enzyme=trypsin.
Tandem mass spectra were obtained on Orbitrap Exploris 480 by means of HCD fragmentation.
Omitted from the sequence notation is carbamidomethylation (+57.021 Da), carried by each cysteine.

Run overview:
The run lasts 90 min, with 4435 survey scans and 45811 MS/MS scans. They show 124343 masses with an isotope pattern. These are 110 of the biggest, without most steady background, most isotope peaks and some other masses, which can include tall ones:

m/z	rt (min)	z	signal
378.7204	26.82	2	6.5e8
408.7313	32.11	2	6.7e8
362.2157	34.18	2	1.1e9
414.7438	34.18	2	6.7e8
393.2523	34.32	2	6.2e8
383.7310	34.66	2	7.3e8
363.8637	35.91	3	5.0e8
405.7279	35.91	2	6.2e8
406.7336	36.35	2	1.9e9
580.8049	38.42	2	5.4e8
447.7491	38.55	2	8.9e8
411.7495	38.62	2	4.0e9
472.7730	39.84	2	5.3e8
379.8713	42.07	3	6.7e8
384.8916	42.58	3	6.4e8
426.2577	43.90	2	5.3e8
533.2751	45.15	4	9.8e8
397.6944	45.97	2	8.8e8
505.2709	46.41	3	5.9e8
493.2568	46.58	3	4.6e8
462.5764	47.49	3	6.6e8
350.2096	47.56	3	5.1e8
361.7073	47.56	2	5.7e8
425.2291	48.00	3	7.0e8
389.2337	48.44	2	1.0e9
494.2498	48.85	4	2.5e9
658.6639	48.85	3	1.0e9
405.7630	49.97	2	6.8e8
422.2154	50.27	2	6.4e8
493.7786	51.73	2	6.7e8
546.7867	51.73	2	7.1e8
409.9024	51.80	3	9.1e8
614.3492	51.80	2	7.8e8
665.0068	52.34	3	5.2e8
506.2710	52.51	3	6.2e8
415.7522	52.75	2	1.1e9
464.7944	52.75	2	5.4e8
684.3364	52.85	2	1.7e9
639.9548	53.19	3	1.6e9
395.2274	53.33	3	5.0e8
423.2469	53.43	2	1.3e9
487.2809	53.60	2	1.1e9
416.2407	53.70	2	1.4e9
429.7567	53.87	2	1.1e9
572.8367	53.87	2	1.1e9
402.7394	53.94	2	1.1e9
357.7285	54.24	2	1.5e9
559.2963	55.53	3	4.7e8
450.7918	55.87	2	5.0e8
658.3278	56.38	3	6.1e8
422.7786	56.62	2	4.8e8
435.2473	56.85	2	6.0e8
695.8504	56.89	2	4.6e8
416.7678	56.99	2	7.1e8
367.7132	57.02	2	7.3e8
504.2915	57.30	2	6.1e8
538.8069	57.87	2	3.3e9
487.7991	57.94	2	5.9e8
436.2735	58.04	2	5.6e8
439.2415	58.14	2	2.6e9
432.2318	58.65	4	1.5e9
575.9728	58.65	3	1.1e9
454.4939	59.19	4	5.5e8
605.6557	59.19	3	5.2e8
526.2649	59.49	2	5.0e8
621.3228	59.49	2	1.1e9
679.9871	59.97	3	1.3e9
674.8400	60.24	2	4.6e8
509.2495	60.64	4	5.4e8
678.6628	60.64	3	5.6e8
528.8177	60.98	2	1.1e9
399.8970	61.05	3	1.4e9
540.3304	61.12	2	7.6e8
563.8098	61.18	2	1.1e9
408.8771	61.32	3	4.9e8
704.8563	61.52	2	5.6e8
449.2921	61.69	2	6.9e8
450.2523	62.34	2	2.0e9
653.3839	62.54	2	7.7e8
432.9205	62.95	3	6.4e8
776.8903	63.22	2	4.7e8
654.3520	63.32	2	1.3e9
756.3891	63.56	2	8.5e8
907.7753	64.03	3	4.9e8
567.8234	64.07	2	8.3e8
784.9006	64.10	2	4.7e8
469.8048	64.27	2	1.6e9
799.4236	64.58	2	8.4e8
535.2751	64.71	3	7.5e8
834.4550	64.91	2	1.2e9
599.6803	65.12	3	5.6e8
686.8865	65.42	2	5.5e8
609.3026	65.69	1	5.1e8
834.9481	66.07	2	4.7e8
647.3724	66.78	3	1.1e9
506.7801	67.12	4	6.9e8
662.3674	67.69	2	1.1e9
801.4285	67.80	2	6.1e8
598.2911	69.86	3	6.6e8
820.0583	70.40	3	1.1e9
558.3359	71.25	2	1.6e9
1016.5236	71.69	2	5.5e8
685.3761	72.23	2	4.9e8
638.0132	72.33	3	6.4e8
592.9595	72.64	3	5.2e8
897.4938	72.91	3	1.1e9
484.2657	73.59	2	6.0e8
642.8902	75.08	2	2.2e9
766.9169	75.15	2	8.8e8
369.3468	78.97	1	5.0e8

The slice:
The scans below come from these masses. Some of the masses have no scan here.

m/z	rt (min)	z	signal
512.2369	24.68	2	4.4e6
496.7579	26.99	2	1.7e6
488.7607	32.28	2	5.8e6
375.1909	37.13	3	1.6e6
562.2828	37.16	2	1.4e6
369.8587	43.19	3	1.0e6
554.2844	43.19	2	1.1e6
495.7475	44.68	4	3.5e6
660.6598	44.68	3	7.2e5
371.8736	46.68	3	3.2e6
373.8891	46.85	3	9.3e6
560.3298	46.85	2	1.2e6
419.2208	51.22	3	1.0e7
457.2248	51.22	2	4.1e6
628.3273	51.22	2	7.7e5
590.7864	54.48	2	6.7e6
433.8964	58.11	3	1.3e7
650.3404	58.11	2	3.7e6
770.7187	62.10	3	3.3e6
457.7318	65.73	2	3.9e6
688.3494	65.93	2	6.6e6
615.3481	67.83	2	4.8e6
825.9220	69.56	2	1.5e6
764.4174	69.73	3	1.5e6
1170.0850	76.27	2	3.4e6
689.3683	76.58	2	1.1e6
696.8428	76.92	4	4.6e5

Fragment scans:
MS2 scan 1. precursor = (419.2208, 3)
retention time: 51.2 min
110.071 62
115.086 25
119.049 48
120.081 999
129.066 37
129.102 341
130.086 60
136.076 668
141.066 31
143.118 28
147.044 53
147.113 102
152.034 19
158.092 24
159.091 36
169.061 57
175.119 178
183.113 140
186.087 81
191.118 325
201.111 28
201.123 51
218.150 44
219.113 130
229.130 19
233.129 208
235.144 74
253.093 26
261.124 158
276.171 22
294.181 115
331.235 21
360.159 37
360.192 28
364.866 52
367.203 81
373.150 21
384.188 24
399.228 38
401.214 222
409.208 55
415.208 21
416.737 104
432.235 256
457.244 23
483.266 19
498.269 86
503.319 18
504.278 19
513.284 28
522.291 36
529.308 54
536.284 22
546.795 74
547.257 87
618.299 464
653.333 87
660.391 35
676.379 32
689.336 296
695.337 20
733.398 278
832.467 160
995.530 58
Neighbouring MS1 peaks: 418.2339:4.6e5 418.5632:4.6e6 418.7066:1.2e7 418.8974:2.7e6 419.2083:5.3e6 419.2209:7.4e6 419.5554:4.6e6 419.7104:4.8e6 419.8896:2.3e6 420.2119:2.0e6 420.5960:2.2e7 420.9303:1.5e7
Fragment matches:
y1+ +R 175.12
y3+ +PE 401.21
y3++ 201.11
y4+ +K 529.31
y5+ +F 676.38
y6+ +G 733.40
y6++ 367.20
y7+ +V 832.47
y7++ 416.74
y8+ +Y 995.53
y8++ 498.27
y9++ +P 546.80
y9+++ 364.87
b2+ +YP 261.12
y1-NH3+ 158.09
y3-NH3+ 384.19
a2+ 233.13
int. FK 276.17
int. PYV 360.19
imm. F 120.08
imm. Y 136.08
Peptide: YPYVGFKPER [confident]

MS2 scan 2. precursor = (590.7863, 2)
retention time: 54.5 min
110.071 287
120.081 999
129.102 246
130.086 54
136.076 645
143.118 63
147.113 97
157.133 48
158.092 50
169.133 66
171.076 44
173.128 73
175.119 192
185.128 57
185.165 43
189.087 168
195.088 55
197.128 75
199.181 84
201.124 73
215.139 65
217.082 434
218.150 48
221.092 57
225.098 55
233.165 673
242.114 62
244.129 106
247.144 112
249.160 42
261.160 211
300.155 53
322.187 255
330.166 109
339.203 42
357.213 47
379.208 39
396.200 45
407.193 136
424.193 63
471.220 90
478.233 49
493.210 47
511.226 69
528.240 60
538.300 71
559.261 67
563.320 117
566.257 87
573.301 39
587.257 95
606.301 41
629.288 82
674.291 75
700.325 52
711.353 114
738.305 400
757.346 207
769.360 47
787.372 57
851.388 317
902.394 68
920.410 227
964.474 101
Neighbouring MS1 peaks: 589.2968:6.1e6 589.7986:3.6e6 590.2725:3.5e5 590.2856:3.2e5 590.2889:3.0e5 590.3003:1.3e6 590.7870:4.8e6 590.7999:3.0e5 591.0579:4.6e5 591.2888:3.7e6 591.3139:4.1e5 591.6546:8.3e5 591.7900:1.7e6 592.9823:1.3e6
Fragment matches:
y4+ 471.22
y5+ +G 528.24
y6+ +T 629.29
y7+ +A 700.33
y8+ +G 757.35
y9+ +Y 920.41
b2+ +FL 261.16
y9-H2O+ 902.39
a2+ 233.17
int. SL-CO 173.13
int. GH 195.09
int. SL 201.12
int. YG 221.09
int. HS 225.10
imm. H 110.07
imm. F 120.08
imm. Y 136.08
Peptide: FLYGATGHSLD [fairly confident]

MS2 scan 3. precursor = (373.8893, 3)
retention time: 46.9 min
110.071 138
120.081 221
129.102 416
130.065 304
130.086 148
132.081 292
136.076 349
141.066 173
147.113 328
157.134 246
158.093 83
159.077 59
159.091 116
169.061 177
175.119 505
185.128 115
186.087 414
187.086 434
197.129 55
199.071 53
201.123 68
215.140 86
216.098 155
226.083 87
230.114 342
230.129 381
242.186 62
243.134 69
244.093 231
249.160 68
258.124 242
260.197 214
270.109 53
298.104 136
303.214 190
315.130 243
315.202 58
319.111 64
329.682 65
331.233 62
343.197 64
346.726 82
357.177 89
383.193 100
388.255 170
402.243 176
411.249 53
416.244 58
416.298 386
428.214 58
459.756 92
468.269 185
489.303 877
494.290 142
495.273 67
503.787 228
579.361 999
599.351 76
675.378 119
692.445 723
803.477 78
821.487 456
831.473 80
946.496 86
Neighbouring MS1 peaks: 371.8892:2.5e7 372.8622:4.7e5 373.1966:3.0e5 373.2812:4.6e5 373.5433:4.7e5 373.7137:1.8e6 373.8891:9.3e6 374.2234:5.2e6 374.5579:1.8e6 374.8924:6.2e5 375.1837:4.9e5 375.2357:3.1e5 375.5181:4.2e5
Fragment matches:
y1+ +R 175.12
y2+ +K 303.21
y3+ +L 416.30
y4+ +Y 579.36
y5+ +L 692.45
y5++ 346.73
y6+ +E 821.49
y6++ 411.25
y7++ +N 468.27
y8++ +A 503.79
b2+ +IA 185.13
b4+ +NE 428.21
y1-NH3+ 158.09
y6-H2O+ 803.48
y6-H2O++ 402.24
y7-NH3++ 459.76
y8-NH3++ 495.27
a2+ 157.13
int. ANE 315.13
int. NEL 357.18
imm. Y 136.08
Peptide: IANELYLKR [confident]

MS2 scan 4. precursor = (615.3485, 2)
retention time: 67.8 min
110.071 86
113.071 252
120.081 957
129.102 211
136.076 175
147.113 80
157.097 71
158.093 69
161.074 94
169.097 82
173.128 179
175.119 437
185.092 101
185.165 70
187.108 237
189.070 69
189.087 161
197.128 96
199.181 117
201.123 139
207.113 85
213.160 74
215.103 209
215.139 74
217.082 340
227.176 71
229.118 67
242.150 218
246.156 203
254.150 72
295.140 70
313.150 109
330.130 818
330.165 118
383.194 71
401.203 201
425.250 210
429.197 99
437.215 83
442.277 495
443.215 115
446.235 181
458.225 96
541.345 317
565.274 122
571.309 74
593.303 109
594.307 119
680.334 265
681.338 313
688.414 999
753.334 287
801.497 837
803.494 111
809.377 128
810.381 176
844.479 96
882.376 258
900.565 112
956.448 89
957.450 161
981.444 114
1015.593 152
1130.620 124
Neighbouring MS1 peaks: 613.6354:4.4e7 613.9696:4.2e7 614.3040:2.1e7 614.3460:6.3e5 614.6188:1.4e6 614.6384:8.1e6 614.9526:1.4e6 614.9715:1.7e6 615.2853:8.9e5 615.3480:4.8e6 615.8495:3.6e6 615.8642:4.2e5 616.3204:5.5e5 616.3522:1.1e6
Fragment matches:
y1+ +R 175.12
y4+ +PGI 442.28
y5+ +V 541.35
y6+ +F 688.41
y7+ +L 801.50
y8+ +V 900.57
y9+ +D 1015.59
y10+ +D 1130.62
b2+ +VD 215.10
b3+ +D 330.13
b4+ +V 429.20
y1-NH3+ 158.09
y4-NH3+ 425.25
a2+ 187.11
a4+ 401.20
int. VL-CO 185.17
int. VP 197.13
int. VL 213.16
int. VPG 254.15
int. DDVL 443.22
imm. F 120.08
Peptide: VDDVLFVPGIR [confident]

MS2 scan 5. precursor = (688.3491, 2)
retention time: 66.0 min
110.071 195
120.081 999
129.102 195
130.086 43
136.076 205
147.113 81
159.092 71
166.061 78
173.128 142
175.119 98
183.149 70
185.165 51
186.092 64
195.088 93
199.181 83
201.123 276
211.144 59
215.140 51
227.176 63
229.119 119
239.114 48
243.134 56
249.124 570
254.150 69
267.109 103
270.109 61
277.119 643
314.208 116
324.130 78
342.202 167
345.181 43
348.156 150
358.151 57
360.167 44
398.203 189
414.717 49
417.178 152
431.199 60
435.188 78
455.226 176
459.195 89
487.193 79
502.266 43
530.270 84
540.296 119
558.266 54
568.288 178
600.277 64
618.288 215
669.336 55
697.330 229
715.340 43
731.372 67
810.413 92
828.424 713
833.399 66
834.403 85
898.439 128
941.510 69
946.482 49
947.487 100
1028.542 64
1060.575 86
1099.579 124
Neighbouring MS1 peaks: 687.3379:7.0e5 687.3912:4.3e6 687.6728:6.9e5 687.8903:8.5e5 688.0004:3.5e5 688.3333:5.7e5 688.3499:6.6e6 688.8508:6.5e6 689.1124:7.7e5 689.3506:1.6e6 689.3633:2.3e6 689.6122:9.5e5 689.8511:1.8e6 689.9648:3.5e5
Fragment matches:
y3+ +HEI 398.20
y4+ +G 455.23
y5+ +Y 618.29
y6+ +L 731.37
y7+ +P 828.42
y7++ 414.72
y8+ +L 941.51
y9+ +S 1028.54
y10+ +A 1099.58
b2+ +FE 277.12
b3+ +A 348.16
b4+ +S 435.19
y2-H2O+ 243.13
y5-H2O+ 600.28
y7-H2O+ 810.41
b4-H2O+ 417.18
a2+ 249.12
int. SL-CO 173.13
int. LP-CO 183.15
int. GH 195.09
int. SL 201.12
int. LP 211.14
int. HE-CO 239.11
int. HE 267.11
int. GHE 324.13
int. YGH 358.15
int. YGHE 487.19
int. PLYGH 568.29
int. PLYGHE 697.33
imm. H 110.07
imm. F 120.08
imm. Y 136.08
Peptide: FEASLPLYGHEI [confident]

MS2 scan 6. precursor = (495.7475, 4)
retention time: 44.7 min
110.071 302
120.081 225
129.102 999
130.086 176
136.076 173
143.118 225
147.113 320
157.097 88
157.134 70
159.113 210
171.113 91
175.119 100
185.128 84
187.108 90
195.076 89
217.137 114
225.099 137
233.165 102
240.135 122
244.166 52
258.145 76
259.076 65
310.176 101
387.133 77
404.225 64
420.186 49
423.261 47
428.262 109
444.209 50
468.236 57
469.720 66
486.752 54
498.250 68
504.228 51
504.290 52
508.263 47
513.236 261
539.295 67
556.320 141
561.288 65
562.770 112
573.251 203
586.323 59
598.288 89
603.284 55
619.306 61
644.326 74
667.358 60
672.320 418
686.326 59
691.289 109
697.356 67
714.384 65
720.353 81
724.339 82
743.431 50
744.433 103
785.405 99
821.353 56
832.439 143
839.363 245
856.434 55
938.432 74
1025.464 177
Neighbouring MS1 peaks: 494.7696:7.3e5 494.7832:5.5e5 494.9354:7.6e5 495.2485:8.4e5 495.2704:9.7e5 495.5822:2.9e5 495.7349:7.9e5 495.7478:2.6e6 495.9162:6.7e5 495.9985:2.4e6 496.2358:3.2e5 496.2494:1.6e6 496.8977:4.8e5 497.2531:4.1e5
Fragment matches:
y1+ +K 147.11
y4+ +HSH 508.26
y6+ +SE 724.34
y7+ +D 839.36
y7++ 420.19
y8+ +V 938.43
y8++ 469.72
y9+ +S 1025.46
y9++ 513.24
y10++ +V 562.77
y11++ +A 598.29
b2+ +KE 258.15
b4+ +DA 444.21
b5+ +E 573.25
b6+ +V 672.32
b7+ +L 785.41
b8+ +A 856.43
y1-H2O+ 129.10
y1-NH3+ 130.09
y7-H2O+ 821.35
y9-H2O++ 504.23
b2-H2O+ 240.14
a6+ 644.33
int. AV-CO 143.12
int. LA-CO 157.13
int. VS-CO 159.11
int. AV 171.11
int. LA 185.13
int. VS 187.11
int. HS 225.10
imm. H 110.07
Peptide: KEDAEVLAVSVDSEHSHK [confident]

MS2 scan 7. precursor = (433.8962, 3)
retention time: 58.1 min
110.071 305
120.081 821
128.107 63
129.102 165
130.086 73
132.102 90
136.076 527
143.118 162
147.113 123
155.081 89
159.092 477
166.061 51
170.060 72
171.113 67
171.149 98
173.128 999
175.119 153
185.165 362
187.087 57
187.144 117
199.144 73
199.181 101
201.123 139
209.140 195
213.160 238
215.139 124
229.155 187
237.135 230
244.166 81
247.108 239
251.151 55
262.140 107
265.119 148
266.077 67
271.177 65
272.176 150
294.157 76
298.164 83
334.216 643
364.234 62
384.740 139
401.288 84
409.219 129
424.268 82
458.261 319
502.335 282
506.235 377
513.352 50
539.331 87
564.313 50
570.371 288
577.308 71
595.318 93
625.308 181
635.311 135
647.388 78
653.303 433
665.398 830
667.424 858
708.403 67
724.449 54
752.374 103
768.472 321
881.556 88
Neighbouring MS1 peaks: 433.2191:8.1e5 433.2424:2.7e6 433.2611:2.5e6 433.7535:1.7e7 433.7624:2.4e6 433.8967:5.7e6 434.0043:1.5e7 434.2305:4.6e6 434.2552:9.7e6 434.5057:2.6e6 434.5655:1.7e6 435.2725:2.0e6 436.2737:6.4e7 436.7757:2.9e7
Fragment matches:
y1+ +K 147.11
y2+ +D 262.14
y4+ +PV 458.26
y5+ +H 595.32
y5++ 298.16
y6+ +I 708.40
y1-H2O+ 129.10
y1-NH3+ 130.09
y5-H2O+ 577.31
a2+ 265.12
imm. H 110.07
imm. Y 136.08
imm. W 159.09
Peptide: EYWIIHPVDK [confident]
Further peaks fit a co-eluting peptide: HVGPDFVVITPGIRPK, 4+, precursor 433.75. Ions: b2+ 237.14, y2+ 244.17, b3+ 294.16, b5+ 506.24, y4+ 513.35, y5+ 570.37, b6+ 653.30, y6+ 667.42, b7+ 752.37, y7+ 768.47, y8+ 881.56

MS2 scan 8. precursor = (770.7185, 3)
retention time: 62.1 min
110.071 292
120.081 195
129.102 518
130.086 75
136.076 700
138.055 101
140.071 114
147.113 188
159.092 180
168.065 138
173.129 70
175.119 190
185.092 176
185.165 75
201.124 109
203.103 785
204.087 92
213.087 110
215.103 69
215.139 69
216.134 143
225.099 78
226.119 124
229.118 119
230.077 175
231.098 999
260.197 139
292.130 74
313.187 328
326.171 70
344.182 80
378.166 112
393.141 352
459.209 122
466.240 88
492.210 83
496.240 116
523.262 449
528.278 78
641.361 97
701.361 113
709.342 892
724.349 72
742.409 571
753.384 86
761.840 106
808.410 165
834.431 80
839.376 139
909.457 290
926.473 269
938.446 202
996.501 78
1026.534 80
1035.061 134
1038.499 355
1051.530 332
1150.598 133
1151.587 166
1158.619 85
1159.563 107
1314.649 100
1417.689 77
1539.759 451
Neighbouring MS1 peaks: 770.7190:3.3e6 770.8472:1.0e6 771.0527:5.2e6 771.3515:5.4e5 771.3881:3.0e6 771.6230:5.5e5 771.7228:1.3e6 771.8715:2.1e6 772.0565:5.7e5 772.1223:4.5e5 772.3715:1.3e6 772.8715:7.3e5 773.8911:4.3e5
Fragment matches:
y1+ +R 175.12
y4+ +AGY 466.24
y5+ +G 523.26
y6+ +W 709.34
y7+ +V 808.41
y8+ +T 909.46
y9+ +E 1038.50
y10+ +I 1151.59
y11+ +Y 1314.65
y13+ +PQ 1539.76
y14++ +K 834.43
y16++ +PS 926.47
b2+ +TE 231.10
b3+ +I 344.18
b4+ +D 459.21
b9+ 996.50
b10+ +Y 1159.56
b2-H2O+ 213.09
b3-H2O+ 326.17
b7-H2O+ 753.38
a2+ 203.10
int. TV-CO 173.13
int. PS 185.09
int. TV 201.12
int. SK 216.13
int. PQ 226.12
int. ID 229.12
int. QY 292.13
int. PSK 313.19
int. PSKPQY 701.36
imm. Y 136.08
imm. W 159.09
Peptide: TEIDPSKPQYIETVWGAGYR [confident]

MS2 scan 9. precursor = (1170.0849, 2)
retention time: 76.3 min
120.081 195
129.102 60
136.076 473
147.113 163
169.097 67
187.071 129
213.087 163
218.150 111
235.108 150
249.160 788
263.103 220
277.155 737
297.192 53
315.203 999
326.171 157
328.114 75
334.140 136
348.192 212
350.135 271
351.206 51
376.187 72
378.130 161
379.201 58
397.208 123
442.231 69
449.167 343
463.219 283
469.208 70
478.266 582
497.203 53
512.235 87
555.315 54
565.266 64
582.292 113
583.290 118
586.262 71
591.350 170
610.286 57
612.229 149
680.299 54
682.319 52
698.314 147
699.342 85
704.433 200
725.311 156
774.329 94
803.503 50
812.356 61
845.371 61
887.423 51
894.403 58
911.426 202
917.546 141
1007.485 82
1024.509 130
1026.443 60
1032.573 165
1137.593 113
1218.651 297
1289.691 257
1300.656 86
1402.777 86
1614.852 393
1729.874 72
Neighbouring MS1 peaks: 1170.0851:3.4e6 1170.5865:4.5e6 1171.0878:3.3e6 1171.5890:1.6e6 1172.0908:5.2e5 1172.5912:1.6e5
Fragment matches:
y1+ +K 147.11
y2+ +A 218.15
y3+ +P 315.20
y4+ +Y 478.27
y5+ +L 591.35
y6+ +L 704.43
y7+ +V 803.50
y8+ +N 917.55
y9+ +D 1032.57
y10+ +W 1218.65
y11+ +A 1289.69
y12+ +L 1402.78
y14+ +PD 1614.85
y15+ +D 1729.87
b2+ +LY 277.16
b3+ +A 348.19
b4+ +D 463.22
b5+ +F 610.29
b6+ +D 725.31
y1-H2O+ 129.10
y3-H2O+ 297.19
a2+ 249.16
a5+ 582.29
int. PA 169.10
int. AD 187.07
int. DP 213.09
int. YA 235.11
int. DF 263.10
int. PDL 326.17
int. DPD 328.11
int. ADF 334.14
int. YAD 350.14
int. DFD 378.13
int. PDLA 397.21
int. DNVL 442.23
int. ADFD 449.17
int. YADF 497.20
int. PDLAW 583.29
int. PDLAWD 698.31
imm. F 120.08
imm. Y 136.08
Peptide: LYADFDPDLAWDNVLLYPAK [confident]

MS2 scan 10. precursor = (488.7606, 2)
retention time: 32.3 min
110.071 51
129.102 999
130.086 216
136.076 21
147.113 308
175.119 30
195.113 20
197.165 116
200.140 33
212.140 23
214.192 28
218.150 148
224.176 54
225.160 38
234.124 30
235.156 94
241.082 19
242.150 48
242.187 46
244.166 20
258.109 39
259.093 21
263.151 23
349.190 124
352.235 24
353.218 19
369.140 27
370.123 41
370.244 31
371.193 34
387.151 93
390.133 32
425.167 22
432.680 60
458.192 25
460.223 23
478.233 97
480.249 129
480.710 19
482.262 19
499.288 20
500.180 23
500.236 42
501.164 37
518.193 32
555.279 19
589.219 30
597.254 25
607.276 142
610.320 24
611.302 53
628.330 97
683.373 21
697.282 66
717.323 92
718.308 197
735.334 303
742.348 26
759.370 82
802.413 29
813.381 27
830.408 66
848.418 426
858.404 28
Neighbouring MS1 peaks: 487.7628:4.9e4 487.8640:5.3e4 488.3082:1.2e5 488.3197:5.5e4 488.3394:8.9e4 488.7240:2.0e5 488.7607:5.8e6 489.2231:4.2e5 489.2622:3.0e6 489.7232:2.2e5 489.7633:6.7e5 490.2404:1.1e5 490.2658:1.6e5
Fragment matches:
y1+ +K 147.11
y2+ +A 218.15
y3+ +M 349.19
y4+ +E 478.23
y5+ +E 607.28
y6+ +Q 735.33
y7+ +L 848.42
b2+ +KL 242.19
b3+ +Q 370.24
b4+ +E 499.29
b5+ +E 628.33
b6+ +M 759.37
b7+ +A 830.41
y1-H2O+ 129.10
y1-NH3+ 130.09
y2-H2O+ 200.14
y4-H2O+ 460.22
y6-H2O+ 717.32
y6-NH3+ 718.31
b2-H2O+ 224.18
b2-NH3+ 225.16
b3-H2O+ 352.24
b3-NH3+ 353.22
b4-NH3+ 482.26
b5-H2O+ 610.32
b5-NH3+ 611.30
b6-NH3+ 742.35
b7-NH3+ 813.38
a2+ 214.19
a7+ 802.41
p-NH3++ 480.25
int. EE-H2O 241.08
int. LQ 242.15
int. QE 258.11
int. EE 259.09
int. QEE-H2O 369.14
int. LQE 371.19
int. QEE 387.15
int. EEM 390.13
int. LQEE 500.24
int. QEEM 518.19
Peptide: KLQEEMAK [confident]

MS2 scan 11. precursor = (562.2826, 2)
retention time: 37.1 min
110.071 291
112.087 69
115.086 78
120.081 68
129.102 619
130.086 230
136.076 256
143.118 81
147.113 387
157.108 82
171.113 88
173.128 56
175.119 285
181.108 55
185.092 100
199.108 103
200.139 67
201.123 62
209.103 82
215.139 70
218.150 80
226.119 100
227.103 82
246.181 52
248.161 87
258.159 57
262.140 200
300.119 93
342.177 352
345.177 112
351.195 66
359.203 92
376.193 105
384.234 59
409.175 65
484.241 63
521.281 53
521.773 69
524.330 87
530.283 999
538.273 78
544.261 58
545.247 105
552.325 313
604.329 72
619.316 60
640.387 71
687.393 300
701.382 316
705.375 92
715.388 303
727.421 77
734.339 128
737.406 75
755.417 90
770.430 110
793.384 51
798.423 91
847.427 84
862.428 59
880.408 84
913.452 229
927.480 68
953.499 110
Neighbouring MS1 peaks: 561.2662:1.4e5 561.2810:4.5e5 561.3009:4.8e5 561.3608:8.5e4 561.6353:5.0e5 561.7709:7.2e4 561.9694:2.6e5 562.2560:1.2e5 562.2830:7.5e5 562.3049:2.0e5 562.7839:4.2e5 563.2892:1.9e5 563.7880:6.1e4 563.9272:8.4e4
Fragment matches:
y1+ +K 147.11
y2+ +D 262.14
y3+ +M[+15.9949] 409.18
b4+ 384.23
b6+ +PA 552.33
b7+ +Y 715.39
b8+ +M[+15.9949] 862.43
y1-H2O+ 129.10
y1-NH3+ 130.09
y3-CH4SO+ 345.18
b8-CH4SO+ 798.42
b9-CH4SO+ 913.45
a6+ 524.33
a7+ 687.39
p-CH4SO++ 530.28
int. GPA 226.12
imm. R-NH3 112.09
imm. Y 136.08
Peptide: RGIGPAYM[+15.9949]DK [confident]

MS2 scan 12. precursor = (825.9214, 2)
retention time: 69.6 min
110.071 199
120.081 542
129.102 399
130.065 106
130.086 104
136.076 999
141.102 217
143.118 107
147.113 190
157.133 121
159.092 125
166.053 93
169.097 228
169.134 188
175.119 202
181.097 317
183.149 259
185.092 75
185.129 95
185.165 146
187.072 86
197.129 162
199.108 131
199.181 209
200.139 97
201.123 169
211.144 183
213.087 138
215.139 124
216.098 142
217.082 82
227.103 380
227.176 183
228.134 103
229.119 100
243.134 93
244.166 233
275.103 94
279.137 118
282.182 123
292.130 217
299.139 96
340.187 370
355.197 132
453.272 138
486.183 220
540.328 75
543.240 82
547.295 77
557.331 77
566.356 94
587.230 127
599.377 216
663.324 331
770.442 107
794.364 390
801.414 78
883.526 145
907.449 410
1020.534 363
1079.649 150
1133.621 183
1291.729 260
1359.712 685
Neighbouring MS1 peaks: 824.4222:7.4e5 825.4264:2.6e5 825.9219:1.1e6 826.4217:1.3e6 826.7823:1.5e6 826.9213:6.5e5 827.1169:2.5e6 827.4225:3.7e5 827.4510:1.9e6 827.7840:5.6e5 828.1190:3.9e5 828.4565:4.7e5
Fragment matches:
y1+ +R 175.12
y7+ 663.32
y8+ +M 794.36
y9+ +L 907.45
y10+ +I 1020.53
y11+ +I 1133.62
y13+ +PE 1359.71
b2+ +YQ 292.13
b2-NH3+ 275.10
int. PEI 340.19
int. PEII 453.27
int. PEIIL 566.36
imm. Y 136.08
Peptide: YQPEIILMGATAMGR [confident]

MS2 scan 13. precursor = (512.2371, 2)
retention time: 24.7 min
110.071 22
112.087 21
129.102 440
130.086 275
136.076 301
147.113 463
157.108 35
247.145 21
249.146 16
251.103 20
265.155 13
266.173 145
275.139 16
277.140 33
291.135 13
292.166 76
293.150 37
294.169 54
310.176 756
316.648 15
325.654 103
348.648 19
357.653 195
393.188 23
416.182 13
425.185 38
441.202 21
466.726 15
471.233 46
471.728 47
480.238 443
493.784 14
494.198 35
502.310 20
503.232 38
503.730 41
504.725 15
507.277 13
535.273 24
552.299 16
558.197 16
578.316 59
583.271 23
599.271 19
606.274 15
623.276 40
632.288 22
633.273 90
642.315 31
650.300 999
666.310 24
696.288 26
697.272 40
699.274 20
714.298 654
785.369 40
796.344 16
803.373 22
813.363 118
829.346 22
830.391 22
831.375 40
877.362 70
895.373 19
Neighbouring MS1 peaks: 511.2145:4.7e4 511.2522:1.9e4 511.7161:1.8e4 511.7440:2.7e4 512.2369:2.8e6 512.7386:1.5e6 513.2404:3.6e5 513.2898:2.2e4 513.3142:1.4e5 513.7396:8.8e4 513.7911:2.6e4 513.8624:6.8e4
Fragment matches:
y1+ +K 147.11
y2+ +Y 310.18
y5+ +GTD 583.27
b2+ +RH 294.17
b3+ +M[+15.9949] 441.20
b5+ +GT 599.27
b6+ +D 714.30
b6++ 357.65
b7+ +Y 877.36
y1-H2O+ 129.10
y1-NH3+ 130.09
y2-H2O+ 292.17
y2-NH3+ 293.15
y6-CH4SO+ 666.31
y7-CH4SO+ 803.37
y7-H2O++ 425.19
b2-NH3+ 277.14
b5-CH4SO+ 535.27
b5-H2O++ 291.14
b6-CH4SO+ 650.30
b6-H2O+ 696.29
b6-NH3+ 697.27
b6-H2O++ 348.65
b7-CH4SO+ 813.36
a2+ 266.17
p-CH4SO++ 480.24
p-H2O++ 503.23
imm. H 110.07
imm. R-NH3 112.09
imm. Y 136.08
p-H2O++ 13C 503.73
Peptide: RHM[+15.9949]GTDYK [confident]

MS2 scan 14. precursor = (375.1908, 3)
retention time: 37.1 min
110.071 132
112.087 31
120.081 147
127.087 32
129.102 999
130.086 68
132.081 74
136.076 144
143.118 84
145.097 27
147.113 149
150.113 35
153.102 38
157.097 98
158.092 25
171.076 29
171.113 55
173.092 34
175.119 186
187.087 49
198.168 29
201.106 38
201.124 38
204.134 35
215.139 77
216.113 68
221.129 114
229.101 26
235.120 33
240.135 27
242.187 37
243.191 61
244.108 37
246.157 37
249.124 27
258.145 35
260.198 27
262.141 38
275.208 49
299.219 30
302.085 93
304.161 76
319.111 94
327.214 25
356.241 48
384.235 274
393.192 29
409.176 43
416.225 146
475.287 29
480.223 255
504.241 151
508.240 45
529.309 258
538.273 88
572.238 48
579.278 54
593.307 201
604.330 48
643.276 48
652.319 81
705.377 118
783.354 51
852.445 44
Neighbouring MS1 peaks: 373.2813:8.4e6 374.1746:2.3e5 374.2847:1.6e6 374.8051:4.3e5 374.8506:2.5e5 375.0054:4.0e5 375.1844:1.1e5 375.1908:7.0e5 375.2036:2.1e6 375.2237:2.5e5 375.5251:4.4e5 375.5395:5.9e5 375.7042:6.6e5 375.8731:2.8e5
The same neutral mass as scan 11, in a different charge state and at about the same time. Shared peaks include that scan's b4+, y1+, y2+ and y3+.
Fragment matches:
y1+ +K 147.11
y2+ +D 262.14
y3+ +M[+15.9949] 409.18
y4+ +Y 572.24
y5+ +A 643.28
b3+ +RGI 327.21
b4+ +G 384.24
y1-H2O+ 129.10
y1-NH3+ 130.09
y4-CH4SO+ 508.24
y5-CH4SO+ 579.28
b9-H2O++ 480.22
a3+ 299.22
a4+ 356.24
imm. R-NH3 112.09
imm. Y 136.08
Peptide: RGIGPAYM[+15.9949]DK [confident]

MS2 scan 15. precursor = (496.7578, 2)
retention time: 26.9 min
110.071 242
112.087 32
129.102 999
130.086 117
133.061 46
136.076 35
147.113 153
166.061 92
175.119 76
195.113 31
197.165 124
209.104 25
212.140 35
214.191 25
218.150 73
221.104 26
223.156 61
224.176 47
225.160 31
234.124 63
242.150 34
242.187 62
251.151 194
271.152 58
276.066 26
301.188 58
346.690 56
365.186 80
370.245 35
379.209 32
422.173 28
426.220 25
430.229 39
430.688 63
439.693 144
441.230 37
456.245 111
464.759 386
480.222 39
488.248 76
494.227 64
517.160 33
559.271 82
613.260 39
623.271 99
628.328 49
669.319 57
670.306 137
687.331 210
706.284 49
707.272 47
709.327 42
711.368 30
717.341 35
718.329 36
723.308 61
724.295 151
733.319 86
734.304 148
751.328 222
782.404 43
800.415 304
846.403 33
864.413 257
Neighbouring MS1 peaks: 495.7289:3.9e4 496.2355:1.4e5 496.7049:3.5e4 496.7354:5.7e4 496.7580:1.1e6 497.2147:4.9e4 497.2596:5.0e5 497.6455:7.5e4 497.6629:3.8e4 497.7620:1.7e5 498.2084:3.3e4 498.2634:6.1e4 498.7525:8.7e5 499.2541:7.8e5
Relative to scan 10, the neutral mass is about 15.99 Da heavier. Recurring here: that scan's b2+, b3+, b5+, y1+ and y2+. Moved by the same mass: scan 10's b7+ to 846.40, y3+ to 365.19, y4+ to 494.23, y5+ to 623.27, y6+ to 751.33.
Fragment matches:
y1+ +K 147.11
y2+ +A 218.15
y3+ +M[+15.9949] 365.19
y4+ +E 494.23
y5+ +E 623.27
y6+ +Q 751.33
y7+ +L 864.41
b2+ +KL 242.19
b3+ +Q 370.25
b5+ +EE 628.33
b7+ +M[+15.9949]A 846.40
y1-H2O+ 129.10
y1-NH3+ 130.09
y3-CH4SO+ 301.19
y4-CH4SO+ 430.23
y5-CH4SO+ 559.27
y6-CH4SO+ 687.33
y6-H2O+ 733.32
y6-NH3+ 734.30
y7-CH4SO+ 800.42
b2-H2O+ 224.18
b2-NH3+ 225.16
b6-CH4SO+ 711.37
b7-CH4SO+ 782.40
a2+ 214.19
p-CH4SO++ 464.76
p-NH3++ 488.25
Peptide: KLQEEM[+15.9949]AK [confident]

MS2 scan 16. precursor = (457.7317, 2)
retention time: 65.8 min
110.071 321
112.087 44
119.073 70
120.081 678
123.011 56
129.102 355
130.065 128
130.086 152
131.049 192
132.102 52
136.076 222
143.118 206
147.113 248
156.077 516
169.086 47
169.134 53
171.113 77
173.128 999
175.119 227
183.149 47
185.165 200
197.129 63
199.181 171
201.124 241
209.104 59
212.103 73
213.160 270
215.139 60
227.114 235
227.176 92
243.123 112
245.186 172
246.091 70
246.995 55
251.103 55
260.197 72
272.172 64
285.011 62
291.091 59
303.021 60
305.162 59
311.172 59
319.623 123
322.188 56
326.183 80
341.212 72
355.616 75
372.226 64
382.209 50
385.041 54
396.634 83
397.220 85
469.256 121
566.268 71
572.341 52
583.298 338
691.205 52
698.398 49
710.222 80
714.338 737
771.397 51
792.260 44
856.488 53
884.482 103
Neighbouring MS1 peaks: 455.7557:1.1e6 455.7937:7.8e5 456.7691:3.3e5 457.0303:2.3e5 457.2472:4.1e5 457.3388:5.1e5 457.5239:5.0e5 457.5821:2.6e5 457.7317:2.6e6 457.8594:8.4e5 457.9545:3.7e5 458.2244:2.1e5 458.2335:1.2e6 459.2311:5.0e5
Fragment matches:
y1+ +R 175.12
y2+ +F 322.19
y3+ +F 469.26
y4+ +N 583.30
y5+ +M 714.34
b2+ +SL 201.12
y2-NH3+ 305.16
y4-NH3+ 566.27
a2+ 173.13
imm. R-NH3 112.09
imm. F 120.08
Peptide: SLMNFFR [fairly confident]

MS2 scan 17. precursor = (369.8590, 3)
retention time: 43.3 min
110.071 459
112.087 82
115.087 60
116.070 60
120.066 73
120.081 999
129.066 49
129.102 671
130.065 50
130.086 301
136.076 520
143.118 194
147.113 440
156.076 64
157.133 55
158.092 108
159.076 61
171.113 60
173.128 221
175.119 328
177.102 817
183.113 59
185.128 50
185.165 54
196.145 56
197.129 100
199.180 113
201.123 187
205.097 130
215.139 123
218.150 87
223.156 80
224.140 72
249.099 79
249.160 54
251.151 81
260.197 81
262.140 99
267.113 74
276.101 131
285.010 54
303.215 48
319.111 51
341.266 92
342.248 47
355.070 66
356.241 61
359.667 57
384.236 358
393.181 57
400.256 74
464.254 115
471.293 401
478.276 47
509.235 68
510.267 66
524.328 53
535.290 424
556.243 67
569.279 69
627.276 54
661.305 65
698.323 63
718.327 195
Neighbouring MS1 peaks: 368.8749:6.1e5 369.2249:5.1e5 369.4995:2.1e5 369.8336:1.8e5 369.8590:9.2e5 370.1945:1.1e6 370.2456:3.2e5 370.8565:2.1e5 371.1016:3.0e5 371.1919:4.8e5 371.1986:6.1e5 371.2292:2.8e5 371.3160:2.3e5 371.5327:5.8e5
Against scan 14, the neutral mass is about 16.00 Da lighter. Shared peaks include scan 14's b4+, y1+ and y2+. Moved by the same mass: that scan's y3+ to 393.18, y4+ to 556.24, y5+ to 627.28.
Fragment matches:
y1+ +K 147.11
y2+ +D 262.14
y3+ +M 393.18
y4+ +Y 556.24
y5+ +A 627.28
b4+ 384.24
y1-H2O+ 129.10
y1-NH3+ 130.09
a4+ 356.24
imm. R-NH3 112.09
imm. Y 136.08
Peptide: RGIGPAYMDK [confident]

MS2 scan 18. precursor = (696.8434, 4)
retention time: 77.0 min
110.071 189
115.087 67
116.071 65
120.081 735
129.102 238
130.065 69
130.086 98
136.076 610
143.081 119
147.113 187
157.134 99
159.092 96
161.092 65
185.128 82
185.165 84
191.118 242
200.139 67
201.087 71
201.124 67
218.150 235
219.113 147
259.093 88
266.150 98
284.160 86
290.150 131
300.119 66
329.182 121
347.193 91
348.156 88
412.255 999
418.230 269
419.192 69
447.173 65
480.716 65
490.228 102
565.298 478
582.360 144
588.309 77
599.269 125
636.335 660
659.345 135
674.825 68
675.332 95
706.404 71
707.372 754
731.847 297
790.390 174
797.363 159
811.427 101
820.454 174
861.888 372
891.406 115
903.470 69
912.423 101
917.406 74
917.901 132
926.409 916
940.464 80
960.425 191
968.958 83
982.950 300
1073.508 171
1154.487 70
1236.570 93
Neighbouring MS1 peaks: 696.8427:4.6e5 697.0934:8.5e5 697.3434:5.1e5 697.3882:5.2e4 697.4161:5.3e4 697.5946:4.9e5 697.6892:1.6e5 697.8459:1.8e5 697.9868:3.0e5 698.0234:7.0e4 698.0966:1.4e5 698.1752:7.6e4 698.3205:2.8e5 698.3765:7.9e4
Fragment matches:
y1+ +K 147.11
y2+ +A 218.15
y3+ +E 347.19
y4+ +A 418.23
y5+ +F 565.30
y6+ +A 636.34
y7+ +A 707.37
y8+ +L 820.45
b2+ +AF 219.11
b5+ +GWH 599.27
b7+ +VI 811.43
b8+ +E 940.46
b12++ 674.83
b13++ +N 731.85
b14++ +M 797.36
b15++ +E 861.89
b16++ +E 926.41
b17++ +L 982.95
y1-H2O+ 129.10
y1-NH3+ 130.09
y2-H2O+ 200.14
y2-NH3+ 201.12
y3-H2O+ 329.18
b16-H2O++ 917.41
b16-NH3++ 917.90
a2+ 191.12
int. AA-CO 115.09
int. AA 143.08
int. LA-CO 157.13
int. LA 185.13
int. AE 201.09
int. EE 259.09
int. AAF 290.15
int. FAE 348.16
int. AFAE 419.19
imm. H 110.07
imm. F 120.08
imm. W 159.09
b12++ 13C 675.33
Peptide: AFGWHVIEVDGHNMEELLAAFAEAK [confident]

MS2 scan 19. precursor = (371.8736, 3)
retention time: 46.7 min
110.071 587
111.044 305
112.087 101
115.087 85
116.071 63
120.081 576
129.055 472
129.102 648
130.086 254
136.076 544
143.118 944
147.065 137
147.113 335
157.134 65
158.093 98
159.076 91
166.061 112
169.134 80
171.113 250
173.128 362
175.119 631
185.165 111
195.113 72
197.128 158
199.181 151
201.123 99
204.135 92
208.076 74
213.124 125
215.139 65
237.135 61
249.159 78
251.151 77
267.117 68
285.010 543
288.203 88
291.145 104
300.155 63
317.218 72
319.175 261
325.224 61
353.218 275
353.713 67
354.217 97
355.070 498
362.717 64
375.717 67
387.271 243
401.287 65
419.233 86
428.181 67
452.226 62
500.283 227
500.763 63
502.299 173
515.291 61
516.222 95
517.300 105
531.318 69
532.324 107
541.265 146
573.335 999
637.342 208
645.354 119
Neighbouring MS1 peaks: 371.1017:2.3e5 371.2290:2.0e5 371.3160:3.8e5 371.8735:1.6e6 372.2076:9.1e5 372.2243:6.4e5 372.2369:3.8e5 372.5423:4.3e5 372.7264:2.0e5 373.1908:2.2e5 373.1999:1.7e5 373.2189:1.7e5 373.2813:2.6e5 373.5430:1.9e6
Fragment matches:
y1+ +R 175.12
y4+ +EPV 500.28
y5+ +H 637.34
y5++ 319.18
y6++ +L 375.72
y7++ +S 419.23
y8++ +Y 500.76
y1-NH3+ 158.09
y3-NH3+ 354.22
a2+ 249.16
imm. H 110.07
imm. R-NH3 112.09
imm. Y 136.08
Peptide: LYSLHEPVR [confident]

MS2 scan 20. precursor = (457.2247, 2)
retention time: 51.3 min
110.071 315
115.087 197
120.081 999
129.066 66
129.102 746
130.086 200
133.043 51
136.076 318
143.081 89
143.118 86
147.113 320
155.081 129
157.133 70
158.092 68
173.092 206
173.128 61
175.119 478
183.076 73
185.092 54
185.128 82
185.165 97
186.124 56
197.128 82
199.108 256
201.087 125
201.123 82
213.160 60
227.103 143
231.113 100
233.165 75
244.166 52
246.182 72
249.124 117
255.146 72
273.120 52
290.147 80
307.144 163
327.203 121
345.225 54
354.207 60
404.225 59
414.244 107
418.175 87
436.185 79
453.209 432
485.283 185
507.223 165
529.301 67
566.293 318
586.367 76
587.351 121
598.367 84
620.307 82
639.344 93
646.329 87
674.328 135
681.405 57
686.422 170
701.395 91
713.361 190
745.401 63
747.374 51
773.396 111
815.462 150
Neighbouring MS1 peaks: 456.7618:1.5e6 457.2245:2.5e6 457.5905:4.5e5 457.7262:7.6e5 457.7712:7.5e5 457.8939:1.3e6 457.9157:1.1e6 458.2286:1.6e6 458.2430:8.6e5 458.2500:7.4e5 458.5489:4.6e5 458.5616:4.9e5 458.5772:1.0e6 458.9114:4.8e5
Fragment matches:
y1+ +R 175.12
y2+ +D 290.15
y3+ +Y 453.21
y4+ +L 566.29
y5+ +F 713.36
b2+ +EA 201.09
y1-NH3+ 158.09
y2-NH3+ 273.12
y3-NH3+ 436.19
b2-H2O+ 183.08
a2+ 173.09
imm. F 120.08
imm. Y 136.08
Peptide: EAFLYDR [confident]

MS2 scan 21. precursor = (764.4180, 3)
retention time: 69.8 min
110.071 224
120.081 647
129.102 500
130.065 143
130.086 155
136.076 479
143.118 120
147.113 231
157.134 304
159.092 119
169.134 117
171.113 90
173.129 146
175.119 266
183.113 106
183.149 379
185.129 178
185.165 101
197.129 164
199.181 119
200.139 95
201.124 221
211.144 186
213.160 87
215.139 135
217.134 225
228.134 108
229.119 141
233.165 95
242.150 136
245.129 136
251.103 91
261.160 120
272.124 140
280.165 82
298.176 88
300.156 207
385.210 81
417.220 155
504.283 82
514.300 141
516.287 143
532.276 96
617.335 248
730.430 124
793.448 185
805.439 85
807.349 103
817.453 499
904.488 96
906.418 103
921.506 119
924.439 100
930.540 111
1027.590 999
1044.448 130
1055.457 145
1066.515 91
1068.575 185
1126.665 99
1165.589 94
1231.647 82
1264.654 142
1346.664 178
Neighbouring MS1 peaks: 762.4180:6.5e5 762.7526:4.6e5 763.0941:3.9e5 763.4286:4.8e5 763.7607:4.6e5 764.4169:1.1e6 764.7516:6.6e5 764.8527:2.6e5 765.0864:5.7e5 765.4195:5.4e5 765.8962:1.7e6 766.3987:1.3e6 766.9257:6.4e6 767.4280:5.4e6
Fragment matches:
y1+ +R 175.12
y4+ +GAN 417.22
y5+ +V 516.29
y6+ +T 617.34
y7+ +L 730.43
y8+ +S 817.45
y9+ +I 930.54
y10+ +P 1027.59
y10++ 514.30
y11+ +V 1126.67
b3+ +AGI 242.15
b8+ 805.44
b10+ +CT 1066.52
b11+ +V 1165.59
b12+ +V 1264.65
int. VGA 228.13
int. PIS-H2O 280.17
int. PIS 298.18
imm. H 110.07
Peptide: AGIPVVHMCTVVPISLTVGANR [confident]

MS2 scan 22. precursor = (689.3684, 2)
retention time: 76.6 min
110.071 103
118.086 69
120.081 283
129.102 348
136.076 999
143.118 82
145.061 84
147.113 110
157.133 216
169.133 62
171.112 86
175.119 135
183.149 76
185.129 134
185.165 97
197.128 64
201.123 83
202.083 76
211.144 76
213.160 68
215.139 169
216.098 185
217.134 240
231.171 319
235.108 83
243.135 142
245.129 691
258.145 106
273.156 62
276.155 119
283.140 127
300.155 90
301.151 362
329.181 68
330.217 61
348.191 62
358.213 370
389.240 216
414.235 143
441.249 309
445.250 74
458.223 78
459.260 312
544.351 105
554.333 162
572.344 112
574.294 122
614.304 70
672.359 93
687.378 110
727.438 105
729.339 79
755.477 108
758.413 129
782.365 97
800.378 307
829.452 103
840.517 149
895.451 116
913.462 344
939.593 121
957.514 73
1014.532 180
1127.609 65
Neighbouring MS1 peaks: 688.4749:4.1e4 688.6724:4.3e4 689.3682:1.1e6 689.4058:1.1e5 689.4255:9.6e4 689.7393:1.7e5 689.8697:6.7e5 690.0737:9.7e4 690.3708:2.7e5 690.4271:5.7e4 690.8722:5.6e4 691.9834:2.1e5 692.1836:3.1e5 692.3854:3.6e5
Fragment matches:
y1+ +V 118.09
y2+ +I 231.17
b2+ +SG 145.06
b3+ +A 216.10
b4+ +L 329.18
b5+ +E 458.22
b8+ +GVD 729.34
b9+ +A 800.38
b10+ +L 913.46
y2-H2O+ 213.16
b9-H2O+ 782.37
b10-H2O+ 895.45
int. LEG 300.16
int. ALY 348.19
imm. Y 136.08
Peptide: SGALEGVDALYAIV [confident]

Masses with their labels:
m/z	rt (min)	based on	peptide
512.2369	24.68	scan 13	RHM[+15.9949]GTDYK
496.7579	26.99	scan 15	KLQEEM[+15.9949]AK
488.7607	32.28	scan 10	KLQEEMAK
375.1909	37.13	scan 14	RGIGPAYM[+15.9949]DK
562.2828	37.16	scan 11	RGIGPAYM[+15.9949]DK
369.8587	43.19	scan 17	RGIGPAYMDK
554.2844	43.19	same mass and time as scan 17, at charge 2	RGIGPAYMDK
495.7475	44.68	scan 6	KEDAEVLAVSVDSEHSHK
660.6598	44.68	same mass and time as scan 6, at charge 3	KEDAEVLAVSVDSEHSHK
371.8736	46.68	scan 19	LYSLHEPVR
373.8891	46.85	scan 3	IANELYLKR
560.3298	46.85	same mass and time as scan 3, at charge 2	IANELYLKR
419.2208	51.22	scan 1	YPYVGFKPER
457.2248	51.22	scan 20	EAFLYDR
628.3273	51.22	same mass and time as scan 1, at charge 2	YPYVGFKPER
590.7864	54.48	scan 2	FLYGATGHSLD
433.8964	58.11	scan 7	EYWIIHPVDK
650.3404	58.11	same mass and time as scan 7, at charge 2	EYWIIHPVDK
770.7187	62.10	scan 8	TEIDPSKPQYIETVWGAGYR
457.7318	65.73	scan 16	SLMNFFR
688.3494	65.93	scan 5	FEASLPLYGHEI
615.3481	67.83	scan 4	VDDVLFVPGIR
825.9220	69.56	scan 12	YQPEIILMGATAMGR
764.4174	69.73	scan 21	AGIPVVHMCTVVPISLTVGANR
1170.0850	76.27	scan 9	LYADFDPDLAWDNVLLYPAK
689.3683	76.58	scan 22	SGALEGVDALYAIV
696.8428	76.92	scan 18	AFGWHVIEVDGHNMEELLAAFAEAK